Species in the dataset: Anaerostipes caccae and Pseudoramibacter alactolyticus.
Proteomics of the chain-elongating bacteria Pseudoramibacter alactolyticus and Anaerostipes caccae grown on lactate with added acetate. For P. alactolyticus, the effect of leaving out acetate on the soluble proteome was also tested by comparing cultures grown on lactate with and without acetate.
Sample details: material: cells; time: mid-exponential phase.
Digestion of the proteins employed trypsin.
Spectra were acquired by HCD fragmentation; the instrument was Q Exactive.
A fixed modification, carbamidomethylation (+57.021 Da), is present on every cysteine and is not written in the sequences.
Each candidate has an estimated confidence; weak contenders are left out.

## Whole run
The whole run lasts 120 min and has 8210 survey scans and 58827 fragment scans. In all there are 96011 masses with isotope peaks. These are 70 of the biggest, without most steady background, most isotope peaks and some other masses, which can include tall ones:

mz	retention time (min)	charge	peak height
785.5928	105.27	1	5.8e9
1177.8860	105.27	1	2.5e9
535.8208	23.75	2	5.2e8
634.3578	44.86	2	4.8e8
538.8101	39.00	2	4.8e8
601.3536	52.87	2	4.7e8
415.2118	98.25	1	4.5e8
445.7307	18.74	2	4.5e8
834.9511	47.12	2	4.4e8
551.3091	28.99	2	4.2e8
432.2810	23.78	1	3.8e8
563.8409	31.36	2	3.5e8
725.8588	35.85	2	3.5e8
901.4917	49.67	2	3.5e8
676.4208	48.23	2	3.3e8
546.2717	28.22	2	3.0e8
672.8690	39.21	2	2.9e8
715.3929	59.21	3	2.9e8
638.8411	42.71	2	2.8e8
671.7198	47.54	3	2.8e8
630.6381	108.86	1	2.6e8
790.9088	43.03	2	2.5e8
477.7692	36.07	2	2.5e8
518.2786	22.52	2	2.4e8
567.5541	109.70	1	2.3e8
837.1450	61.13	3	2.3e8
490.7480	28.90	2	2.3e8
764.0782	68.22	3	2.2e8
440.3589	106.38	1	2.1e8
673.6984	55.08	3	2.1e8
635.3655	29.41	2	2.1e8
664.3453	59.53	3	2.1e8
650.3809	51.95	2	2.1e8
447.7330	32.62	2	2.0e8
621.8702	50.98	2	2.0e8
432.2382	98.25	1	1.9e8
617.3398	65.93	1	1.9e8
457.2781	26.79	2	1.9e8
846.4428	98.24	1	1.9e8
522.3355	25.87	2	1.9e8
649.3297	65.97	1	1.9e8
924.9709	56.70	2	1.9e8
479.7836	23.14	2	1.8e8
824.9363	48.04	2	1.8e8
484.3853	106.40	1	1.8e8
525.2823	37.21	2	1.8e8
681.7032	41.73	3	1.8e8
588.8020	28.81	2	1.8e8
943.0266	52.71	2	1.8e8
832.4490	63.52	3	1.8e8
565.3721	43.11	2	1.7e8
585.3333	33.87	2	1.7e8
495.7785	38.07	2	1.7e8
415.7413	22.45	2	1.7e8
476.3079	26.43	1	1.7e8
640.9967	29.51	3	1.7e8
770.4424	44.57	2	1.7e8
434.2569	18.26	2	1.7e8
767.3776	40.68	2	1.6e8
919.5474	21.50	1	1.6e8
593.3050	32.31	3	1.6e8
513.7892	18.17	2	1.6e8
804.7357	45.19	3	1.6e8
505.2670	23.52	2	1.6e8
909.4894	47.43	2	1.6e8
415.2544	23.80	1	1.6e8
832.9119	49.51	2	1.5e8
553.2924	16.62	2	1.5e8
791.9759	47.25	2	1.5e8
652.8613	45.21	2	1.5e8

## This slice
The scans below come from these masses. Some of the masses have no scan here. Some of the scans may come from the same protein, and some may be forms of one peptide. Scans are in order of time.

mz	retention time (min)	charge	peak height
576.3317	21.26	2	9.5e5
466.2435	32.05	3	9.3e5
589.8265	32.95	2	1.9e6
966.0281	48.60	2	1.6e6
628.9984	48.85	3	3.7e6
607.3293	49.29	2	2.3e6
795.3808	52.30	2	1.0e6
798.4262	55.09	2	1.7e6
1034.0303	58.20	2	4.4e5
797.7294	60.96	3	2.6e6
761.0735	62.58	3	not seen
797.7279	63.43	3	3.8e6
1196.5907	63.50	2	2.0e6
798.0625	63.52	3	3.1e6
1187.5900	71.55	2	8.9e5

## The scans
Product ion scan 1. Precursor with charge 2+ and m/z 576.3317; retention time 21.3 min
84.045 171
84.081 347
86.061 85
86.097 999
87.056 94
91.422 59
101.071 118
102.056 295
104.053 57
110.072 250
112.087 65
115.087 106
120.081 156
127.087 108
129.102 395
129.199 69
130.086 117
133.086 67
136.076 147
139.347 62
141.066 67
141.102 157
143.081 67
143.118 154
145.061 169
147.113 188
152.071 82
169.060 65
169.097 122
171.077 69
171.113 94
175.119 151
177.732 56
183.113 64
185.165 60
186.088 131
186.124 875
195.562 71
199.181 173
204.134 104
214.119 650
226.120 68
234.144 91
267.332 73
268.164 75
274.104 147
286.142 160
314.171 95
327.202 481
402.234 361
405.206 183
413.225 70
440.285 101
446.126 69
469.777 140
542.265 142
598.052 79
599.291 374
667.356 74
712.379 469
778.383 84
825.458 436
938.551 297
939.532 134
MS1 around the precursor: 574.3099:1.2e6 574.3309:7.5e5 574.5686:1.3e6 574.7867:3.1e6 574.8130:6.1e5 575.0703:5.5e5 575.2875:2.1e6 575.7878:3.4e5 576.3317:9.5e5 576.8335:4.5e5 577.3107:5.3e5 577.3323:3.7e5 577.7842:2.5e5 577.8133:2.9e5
Peak assignments: {"y1 +K": 147.113, "y2 +G": 204.134, "y5 +GGS": 405.206, "y6 +H": 542.265, "y7 +G": 599.291, "y8 +L": 712.379, "y9 +L": 825.458, "y9^2": 413.225, "y10 +L": 938.551, "y10^2": 469.777, "b2 +NV": 214.119, "b3 +L": 327.202, "b4 +L": 440.285, "y1-18": 129.102, "y1-17": 130.086, "a1": 87.056, "a2": 186.124, "int LG-28": 143.118, "int GS": 145.061, "int LG": 171.113, "imm K-17": 84.081, "imm L/I": 86.097, "imm H": 110.072}
Interpretation: NVLLLGHGGSGK, probability 99%
From: Elongation factor G (fusA, E6MJ20, Pseudoramibacter alactolyticus)

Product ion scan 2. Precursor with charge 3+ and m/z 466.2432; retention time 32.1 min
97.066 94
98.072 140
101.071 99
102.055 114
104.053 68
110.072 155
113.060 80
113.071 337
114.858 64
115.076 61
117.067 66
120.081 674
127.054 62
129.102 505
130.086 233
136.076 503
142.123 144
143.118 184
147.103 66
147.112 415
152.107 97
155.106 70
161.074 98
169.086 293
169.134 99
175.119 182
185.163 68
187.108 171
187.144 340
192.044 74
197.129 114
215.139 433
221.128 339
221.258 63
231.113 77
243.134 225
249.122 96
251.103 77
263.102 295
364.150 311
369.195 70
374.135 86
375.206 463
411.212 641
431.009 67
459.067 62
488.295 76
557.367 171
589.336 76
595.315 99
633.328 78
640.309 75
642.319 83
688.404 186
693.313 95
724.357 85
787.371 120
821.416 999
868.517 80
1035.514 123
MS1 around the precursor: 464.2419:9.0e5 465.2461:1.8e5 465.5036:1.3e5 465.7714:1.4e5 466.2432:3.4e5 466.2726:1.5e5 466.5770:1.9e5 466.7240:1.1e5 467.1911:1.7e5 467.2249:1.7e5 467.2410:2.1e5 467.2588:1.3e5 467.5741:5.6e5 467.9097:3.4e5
Peak assignments: {"y1 +K": 147.112, "y4 +EYR": 595.315, "y5 +E": 724.357, "y6 +P": 821.416, "y6^2": 411.212, "y8 +DV": 1035.514, "y10^2 +TF": 642.319, "b2 +LT": 215.139, "y1-18": 129.102, "y1-17": 130.086, "b2-18": 197.129, "a2": 187.144, "int TF-28": 221.128, "int TF-18": 231.113, "int TF": 249.122, "int FD": 263.102, "int TFD": 364.150, "imm E": 102.055, "imm F": 120.081, "imm Y": 136.076}
Interpretation: LTFDVPEEYRK, probability 99%
From: Uncharacterized protein (ANACAC_03204, B0MGW7, Anaerostipes caccae)

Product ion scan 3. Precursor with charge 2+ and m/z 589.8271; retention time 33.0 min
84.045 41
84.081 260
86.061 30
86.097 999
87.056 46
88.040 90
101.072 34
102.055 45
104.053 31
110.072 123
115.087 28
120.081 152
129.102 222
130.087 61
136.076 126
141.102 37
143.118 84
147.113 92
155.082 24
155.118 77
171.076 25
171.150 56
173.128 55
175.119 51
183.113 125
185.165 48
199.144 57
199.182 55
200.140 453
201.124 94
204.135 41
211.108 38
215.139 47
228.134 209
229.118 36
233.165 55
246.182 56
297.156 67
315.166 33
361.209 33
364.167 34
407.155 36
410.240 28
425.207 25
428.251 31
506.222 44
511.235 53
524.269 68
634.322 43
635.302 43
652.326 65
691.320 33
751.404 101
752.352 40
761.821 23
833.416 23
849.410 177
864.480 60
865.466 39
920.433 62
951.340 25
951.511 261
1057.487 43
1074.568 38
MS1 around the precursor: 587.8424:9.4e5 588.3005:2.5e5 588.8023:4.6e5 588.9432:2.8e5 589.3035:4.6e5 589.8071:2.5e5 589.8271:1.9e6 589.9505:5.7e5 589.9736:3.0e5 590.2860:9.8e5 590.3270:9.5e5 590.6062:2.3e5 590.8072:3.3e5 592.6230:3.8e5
Peak assignments: {"y1 +K": 147.113, "y2 +V": 246.182, "y3 +D": 361.209, "y4 +Y": 524.269, "y5 +Q": 652.326, "y6 +V": 751.404, "y7 +L": 864.480, "y8 +S": 951.511, "b2 +NL": 228.134, "b3 +S": 315.166, "b4 +L": 428.251, "y1-18": 129.102, "y1-17": 130.087, "y5-18": 634.322, "y5-17": 635.302, "b2-17": 211.108, "b3-18": 297.156, "b4-18": 410.240, "a1": 87.056, "a2": 200.140, "int LS-28": 173.128, "int LS-18": 183.113, "int LS": 201.124, "int QYD": 407.155, "int VQYD": 506.222, "imm Q-17": 84.045, "imm K-17": 84.081, "imm L/I": 86.097, "imm D": 88.040, "imm Q": 101.072, "imm Y": 136.076}
Interpretation: NLSLVQYDVK, probability 99%
From: Lipoprotein (ANACAC_01032, B0MBL1, Anaerostipes caccae)

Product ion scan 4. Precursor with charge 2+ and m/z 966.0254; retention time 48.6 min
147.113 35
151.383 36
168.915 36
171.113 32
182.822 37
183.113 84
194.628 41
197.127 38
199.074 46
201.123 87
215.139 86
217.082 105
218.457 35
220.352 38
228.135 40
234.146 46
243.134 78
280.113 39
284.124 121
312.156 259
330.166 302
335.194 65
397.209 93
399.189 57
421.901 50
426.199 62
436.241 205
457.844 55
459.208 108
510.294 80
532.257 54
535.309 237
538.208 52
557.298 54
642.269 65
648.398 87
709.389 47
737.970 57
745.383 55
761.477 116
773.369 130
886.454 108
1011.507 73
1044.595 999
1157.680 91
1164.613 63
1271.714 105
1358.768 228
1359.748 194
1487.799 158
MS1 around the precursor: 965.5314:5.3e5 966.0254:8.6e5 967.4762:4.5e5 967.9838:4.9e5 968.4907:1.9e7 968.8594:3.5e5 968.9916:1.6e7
Peak assignments: {"y1 +K": 147.113, "y2 +S": 234.146, "y3 +T": 335.194, "y4 +T": 436.241, "y5 +V": 535.309, "y6 +I": 648.398, "y7 +L": 761.477, "y10 +PAD": 1044.595, "y11 +L": 1157.680, "y12 +N": 1271.714, "y13 +S": 1358.768, "y14 +E": 1487.799, "b2 +IS": 201.123, "b3 +E": 330.166, "b7": 773.369, "b8 +L": 886.454, "b2-18": 183.113, "b3-18": 312.156, "int SE-18": 199.074, "int EI-28": 215.139, "int SE": 217.082, "int NL": 228.135, "int EI": 243.134, "int PAD": 284.124, "int LPAD": 397.209, "int SEIE": 459.208, "int PADLI": 510.294}
Interpretation: ISEIESNLPADLIVTTSK at M+1, probability 99%
From: Galactitol-specific phosphotransferase enzyme IIB component (gatB, B0MJL5, Anaerostipes caccae)

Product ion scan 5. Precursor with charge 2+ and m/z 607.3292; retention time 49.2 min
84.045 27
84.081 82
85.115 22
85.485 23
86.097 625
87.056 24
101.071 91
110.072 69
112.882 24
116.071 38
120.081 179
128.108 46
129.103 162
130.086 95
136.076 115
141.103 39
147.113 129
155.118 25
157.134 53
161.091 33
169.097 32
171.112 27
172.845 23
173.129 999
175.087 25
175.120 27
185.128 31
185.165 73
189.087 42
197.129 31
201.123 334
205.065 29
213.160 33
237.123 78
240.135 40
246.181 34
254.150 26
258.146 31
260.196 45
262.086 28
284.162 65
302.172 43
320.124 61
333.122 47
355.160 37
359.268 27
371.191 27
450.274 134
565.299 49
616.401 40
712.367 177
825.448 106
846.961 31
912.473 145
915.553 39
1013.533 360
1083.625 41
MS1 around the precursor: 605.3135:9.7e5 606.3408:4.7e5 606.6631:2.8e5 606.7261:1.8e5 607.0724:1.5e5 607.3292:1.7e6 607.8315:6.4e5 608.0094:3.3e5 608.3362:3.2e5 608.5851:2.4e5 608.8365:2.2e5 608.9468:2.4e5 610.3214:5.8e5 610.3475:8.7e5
Peak assignments: {"y1 +K": 147.113, "y2 +V": 246.181, "y4 +GF": 450.274, "y5 +D": 565.299, "y6 +F": 712.367, "y7 +L": 825.448, "y8 +S": 912.473, "y9 +T": 1013.533, "b2 +TV": 201.123, "b3 +T": 302.172, "y1-18": 129.103, "y1-17": 130.086, "b3-18": 284.162, "b4-18": 371.191, "a2": 173.129, "int TS-28": 161.091, "int TS": 189.087, "int FDG": 320.124, "imm K-17": 84.081, "imm L/I": 86.097, "imm F": 120.081}
Interpretation: TVTSLFDGFVK, probability 99%
From: Lipoprotein (ANACAC_01032, B0MBL1, Anaerostipes caccae)
Probably co-isolated: M(ox)GGALSTTPAADLGSIVIK, charge 3, m/z 606.66; its peaks: b2 205.065, y2 260.196, b3 262.086, b4 333.122, y3 359.268, y6 616.401, y9 915.553

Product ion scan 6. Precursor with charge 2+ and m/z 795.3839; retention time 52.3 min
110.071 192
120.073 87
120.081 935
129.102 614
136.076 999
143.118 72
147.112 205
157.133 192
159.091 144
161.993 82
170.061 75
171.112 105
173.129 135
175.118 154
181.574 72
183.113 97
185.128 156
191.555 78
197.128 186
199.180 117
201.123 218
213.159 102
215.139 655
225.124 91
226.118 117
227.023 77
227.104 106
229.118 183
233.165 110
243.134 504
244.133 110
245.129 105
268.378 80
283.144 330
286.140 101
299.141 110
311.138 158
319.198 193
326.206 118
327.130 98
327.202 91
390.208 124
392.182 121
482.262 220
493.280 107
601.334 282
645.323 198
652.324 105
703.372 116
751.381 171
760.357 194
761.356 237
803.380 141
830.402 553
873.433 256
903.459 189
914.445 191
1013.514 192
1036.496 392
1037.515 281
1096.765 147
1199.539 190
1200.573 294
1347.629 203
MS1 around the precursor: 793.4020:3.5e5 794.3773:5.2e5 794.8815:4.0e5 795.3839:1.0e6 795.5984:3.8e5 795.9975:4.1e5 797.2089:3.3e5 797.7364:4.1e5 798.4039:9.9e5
Peak assignments: {"y1 +K": 147.112, "y3 +AT": 319.198, "y4 +Y": 482.262, "y5 +Y": 645.323, "y6 +D": 760.357, "y7 +I": 873.433, "y8 +Y": 1036.496, "y9 +Y": 1199.539, "b2 +EL": 243.134, "b3 +F": 390.208, "y1-18": 129.102, "b2-18": 225.124, "a2": 215.139, "int YID": 392.182, "imm F": 120.081, "imm Y": 136.076, "y6 isotope": 761.356}
Interpretation: ELFYYIDYYATK at M+1, probability 99%
From: Lipoprotein (ANACAC_01032, B0MBL1, Anaerostipes caccae)

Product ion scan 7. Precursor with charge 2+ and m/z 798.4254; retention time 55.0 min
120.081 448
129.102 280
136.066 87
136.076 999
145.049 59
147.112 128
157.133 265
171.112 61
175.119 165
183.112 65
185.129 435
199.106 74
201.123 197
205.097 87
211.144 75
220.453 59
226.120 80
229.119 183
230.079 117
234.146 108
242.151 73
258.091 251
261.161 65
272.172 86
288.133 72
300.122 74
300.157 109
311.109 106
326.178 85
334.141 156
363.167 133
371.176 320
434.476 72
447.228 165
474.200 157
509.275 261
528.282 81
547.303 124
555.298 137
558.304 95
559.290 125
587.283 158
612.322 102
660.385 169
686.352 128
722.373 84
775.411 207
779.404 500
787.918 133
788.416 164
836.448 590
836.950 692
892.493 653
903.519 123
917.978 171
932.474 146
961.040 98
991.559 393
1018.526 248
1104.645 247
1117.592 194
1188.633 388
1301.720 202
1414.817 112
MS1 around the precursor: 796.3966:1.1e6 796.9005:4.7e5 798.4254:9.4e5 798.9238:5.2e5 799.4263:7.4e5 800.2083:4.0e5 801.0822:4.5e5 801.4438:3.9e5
Peak assignments: {"y1 +K": 147.112, "y2 +S": 234.146, "y4 +FQ": 509.275, "y6 +NV": 722.373, "y7 +G": 779.404, "y8 +I": 892.493, "y9 +V": 991.559, "y10 +L": 1104.645, "b4": 363.167, "y1-18": 129.102, "b3-18": 288.133, "b5-18": 474.200, "b6-18": 587.283, "b7-18": 686.352, "int GEL": 300.157, "int FGE": 334.141, "int FGEL": 447.228, "imm F": 120.081}
Interpretation: GTFGELVIGNVFQSK, probability 99%
From: Lipoprotein (ANACAC_01032, B0MBL1, Anaerostipes caccae)

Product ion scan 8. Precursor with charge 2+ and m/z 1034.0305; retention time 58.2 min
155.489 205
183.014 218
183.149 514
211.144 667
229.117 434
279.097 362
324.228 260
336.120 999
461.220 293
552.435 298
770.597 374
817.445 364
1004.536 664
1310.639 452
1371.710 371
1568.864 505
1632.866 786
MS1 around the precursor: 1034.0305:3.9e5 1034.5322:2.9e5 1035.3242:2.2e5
Peak assignments: {"y10": 1004.536, "y16": 1632.866, "b2 +DY": 279.097, "b3 +G": 336.120, "y16-64": 1568.864, "int PLI": 324.228}
Interpretation: DYGVPLITGM(ox)PFISGIGADK, probability 60%
From: Galactitol-specific phosphotransferase enzyme IIB component (gatB, B0MJL5, Anaerostipes caccae), if the peptide is right

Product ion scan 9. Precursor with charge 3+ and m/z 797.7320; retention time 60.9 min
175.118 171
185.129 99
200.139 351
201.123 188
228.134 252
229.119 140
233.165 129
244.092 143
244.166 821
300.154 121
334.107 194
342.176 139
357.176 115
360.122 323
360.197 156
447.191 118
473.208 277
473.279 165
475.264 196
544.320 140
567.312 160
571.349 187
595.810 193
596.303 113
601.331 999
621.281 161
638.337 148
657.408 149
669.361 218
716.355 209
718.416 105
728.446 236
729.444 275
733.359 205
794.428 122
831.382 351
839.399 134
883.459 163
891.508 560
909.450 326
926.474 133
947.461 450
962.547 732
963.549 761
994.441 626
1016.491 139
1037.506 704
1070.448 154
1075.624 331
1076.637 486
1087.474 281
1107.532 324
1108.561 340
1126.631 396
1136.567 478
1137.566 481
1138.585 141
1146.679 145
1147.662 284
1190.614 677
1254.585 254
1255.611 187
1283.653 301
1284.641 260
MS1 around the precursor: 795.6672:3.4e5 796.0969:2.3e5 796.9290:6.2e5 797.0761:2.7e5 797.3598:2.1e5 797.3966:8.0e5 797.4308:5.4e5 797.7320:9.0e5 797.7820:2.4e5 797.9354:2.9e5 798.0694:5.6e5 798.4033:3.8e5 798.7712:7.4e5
Peak assignments: {"y2 +PK": 244.166, "y5 +IVD": 571.349, "y6 +F": 718.416, "y10": 1190.614, "y10^2": 595.810, "b2 +NL": 228.134, "b4 +GG": 342.176, "b10": 1087.474, "y17-17^2": 1016.491, "b10-17": 1070.448, "a2": 200.139}
Interpretation: NLGGIEEMNEIPDM(ox)IFIVDPK at M+1, probability 65% or NLGGIEEMNEIP(ox)DMIFIVDPK at M+1, probability 25%
From: Small ribosomal subunit protein uS2 (rpsB, B0MDL9, Anaerostipes caccae)

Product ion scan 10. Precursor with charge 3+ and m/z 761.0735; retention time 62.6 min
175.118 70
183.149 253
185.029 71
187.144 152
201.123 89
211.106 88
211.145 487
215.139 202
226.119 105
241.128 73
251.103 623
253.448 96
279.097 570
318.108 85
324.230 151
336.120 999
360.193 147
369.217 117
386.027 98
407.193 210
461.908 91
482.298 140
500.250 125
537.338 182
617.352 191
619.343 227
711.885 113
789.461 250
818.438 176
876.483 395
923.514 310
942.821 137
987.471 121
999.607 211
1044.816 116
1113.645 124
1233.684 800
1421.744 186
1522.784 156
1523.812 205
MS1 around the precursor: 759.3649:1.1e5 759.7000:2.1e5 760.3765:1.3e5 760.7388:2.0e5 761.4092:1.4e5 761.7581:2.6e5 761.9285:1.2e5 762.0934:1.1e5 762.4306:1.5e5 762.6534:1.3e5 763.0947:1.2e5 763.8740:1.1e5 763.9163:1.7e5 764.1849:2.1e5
Peak assignments: {"y6": 619.343, "y8 +GI": 789.461, "y9 +S": 876.483, "y12 +PFI": 1233.684, "y12^2": 617.352, "y14 +GM": 1421.744, "y15 +T": 1522.784, "y16^2 +I": 818.438, "y18^2 +PL": 923.514, "b2 +DY": 279.097, "b3 +G": 336.120, "b3-18": 318.108, "a2": 251.103, "int PL-28": 183.149, "int IT-28": 187.144, "int IS": 201.123, "int PL": 211.145, "int IT": 215.139, "int PLI": 324.230, "int PLITG": 482.298}
Interpretation: DYGVPLITGMPFISGIGADKTK at M+1, probability 90%
From: Galactitol-specific phosphotransferase enzyme IIB component (gatB, B0MJL5, Anaerostipes caccae)

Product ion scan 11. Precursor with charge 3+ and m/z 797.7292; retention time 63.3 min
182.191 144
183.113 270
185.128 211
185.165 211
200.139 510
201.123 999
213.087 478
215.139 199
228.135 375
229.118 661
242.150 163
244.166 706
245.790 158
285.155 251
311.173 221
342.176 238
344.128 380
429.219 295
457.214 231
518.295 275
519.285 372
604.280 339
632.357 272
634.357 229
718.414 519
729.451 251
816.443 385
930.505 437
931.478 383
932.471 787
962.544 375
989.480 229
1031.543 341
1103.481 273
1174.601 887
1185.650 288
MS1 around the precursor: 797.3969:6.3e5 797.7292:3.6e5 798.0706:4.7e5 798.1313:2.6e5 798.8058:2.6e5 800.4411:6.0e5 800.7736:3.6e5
Peak assignments: {"y2 +PK": 244.166, "y6": 718.414, "y8 +MI": 962.544, "y10 +PD": 1174.601, "b2 +NL": 228.135, "b3 +G": 285.155, "b4 +G": 342.176, "b10": 1103.481, "a2": 200.139, "int PDM": 344.128, "int IPDM": 457.214, "int PDMIF": 604.280}
Interpretation: NLGGIEEM(ox)NEIPDMIFIVDPK at M+1, probability 90%
From: Small ribosomal subunit protein uS2 (rpsB, B0MDL9, Anaerostipes caccae)

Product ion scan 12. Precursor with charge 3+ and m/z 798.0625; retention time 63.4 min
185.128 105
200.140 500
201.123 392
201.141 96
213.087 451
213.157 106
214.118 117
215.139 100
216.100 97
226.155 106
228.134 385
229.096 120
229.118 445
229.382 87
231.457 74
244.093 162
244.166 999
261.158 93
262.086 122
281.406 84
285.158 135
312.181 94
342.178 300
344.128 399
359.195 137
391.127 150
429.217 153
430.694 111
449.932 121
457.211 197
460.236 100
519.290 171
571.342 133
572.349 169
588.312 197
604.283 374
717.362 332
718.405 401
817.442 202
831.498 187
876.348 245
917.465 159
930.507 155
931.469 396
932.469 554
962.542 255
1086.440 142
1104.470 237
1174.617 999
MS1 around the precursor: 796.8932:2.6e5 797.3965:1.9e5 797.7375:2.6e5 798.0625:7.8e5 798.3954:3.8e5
Peak assignments: {"y2 +PK": 244.166, "y3 +D": 359.195, "y5 +IV": 571.342, "y6 +F": 718.405, "y7 +I": 831.498, "y8 +M": 962.542, "y10 +PD": 1174.617, "b2 +NL": 228.134, "b3 +G": 285.158, "b4 +G": 342.178, "y2-18": 226.155, "b10-17": 1086.440, "a2": 200.140, "int PDM": 344.128, "int EM(ox)N": 391.127, "int IPDM": 457.211, "int PDMIF": 604.283, "int PDMIFI": 717.362, "a2 isotope": 201.141, "y5 isotope": 572.349}
Interpretation: NLGGIEEM(ox)NEIPDMIFIVDPK at M+2, probability 95%
From: Small ribosomal subunit protein uS2 (rpsB, B0MDL9, Anaerostipes caccae)

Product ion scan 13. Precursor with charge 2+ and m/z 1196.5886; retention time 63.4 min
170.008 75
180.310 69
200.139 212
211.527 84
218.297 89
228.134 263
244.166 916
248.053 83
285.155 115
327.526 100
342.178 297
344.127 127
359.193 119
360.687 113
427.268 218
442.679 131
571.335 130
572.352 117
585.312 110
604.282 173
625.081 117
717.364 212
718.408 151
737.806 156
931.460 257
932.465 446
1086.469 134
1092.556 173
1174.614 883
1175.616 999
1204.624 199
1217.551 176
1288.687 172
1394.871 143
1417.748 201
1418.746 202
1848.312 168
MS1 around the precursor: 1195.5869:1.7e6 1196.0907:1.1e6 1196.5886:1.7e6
Peak assignments: {"y2 +PK": 244.166, "y3 +D": 359.193, "y5 +IV": 571.335, "y6 +F": 718.408, "y10": 1174.614, "b2 +NL": 228.134, "b3 +G": 285.155, "b4 +G": 342.178, "a2": 200.139, "int PDM": 344.127, "int PDMIF": 604.282, "int PDMIFI": 717.364, "y10 isotope": 1175.616}
Interpretation: NLGGIEEM(ox)NEIPDMIFIVDPK at M+2, probability 85% or NLGGIEEM(ox)N(deam)EIPDMIFIVDPK at M+1, probability 5%
From: Small ribosomal subunit protein uS2 (rpsB, B0MDL9, Anaerostipes caccae)

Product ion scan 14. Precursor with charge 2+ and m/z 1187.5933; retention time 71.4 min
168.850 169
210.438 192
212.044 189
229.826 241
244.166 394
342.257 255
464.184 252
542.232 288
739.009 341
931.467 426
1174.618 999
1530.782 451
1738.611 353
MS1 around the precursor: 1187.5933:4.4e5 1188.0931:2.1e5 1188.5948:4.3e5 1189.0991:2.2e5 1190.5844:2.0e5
Peak assignments: {"y2 +PK": 244.166, "y10": 1174.618, "y13 +NEI": 1530.782}
Interpretation: NLGGIEEMNEIPDMIFIVDPK, probability 60%
From: Small ribosomal subunit protein uS2 (rpsB, B0MDL9, Anaerostipes caccae), if the peptide is right

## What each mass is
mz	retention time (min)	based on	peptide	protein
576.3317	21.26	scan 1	NVLLLGHGGSGK	fusA
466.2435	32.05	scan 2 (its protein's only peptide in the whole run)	LTFDVPEEYRK	Uncharacterized protein (B0MGW7) (rests on one peptide)
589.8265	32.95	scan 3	NLSLVQYDVK	Lipoprotein (B0MBL1)
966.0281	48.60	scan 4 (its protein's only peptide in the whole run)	ISEIESNLPADLIVTTSK at M+1	gatB (rests on one peptide)
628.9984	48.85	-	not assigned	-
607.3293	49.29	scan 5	TVTSLFDGFVK	Lipoprotein (B0MBL1)
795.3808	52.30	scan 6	ELFYYIDYYATK at M+1	Lipoprotein (B0MBL1)
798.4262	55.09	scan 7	GTFGELVIGNVFQSK	Lipoprotein (B0MBL1)
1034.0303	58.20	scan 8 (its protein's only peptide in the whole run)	DYGVPLITGM(ox)PFISGIGADK (uncertain)	gatB, if the peptide is right (rests on one peptide)
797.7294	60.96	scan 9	NLGGIEEMNEIPDM(ox)IFIVDPK at M+1 (site uncertain)	rpsB
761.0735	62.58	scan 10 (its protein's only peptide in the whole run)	DYGVPLITGMPFISGIGADKTK at M+1	gatB (rests on one peptide)
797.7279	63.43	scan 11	NLGGIEEM(ox)NEIPDMIFIVDPK at M+1	rpsB
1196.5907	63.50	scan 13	NLGGIEEM(ox)NEIPDMIFIVDPK at M+2	rpsB
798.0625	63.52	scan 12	NLGGIEEM(ox)NEIPDMIFIVDPK at M+2	rpsB
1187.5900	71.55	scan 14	NLGGIEEMNEIPDMIFIVDPK (uncertain)	rpsB, if the peptide is right

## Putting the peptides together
- Scans 3, 5, 6 and 7: 4 peptides of Lipoprotein (ANACAC_01032, B0MBL1, Anaerostipes caccae). These scans cover residues 211-220, 225-235, 276-290 and 343-354 of its 378 residues.
- Scans 4 and 10: 2 peptides of Galactitol-specific phosphotransferase enzyme IIB component (gatB, B0MJL5, Anaerostipes caccae). These scans cover residues 41-58 and 62-83 of its 91 residues. Scan 8 may belong here too.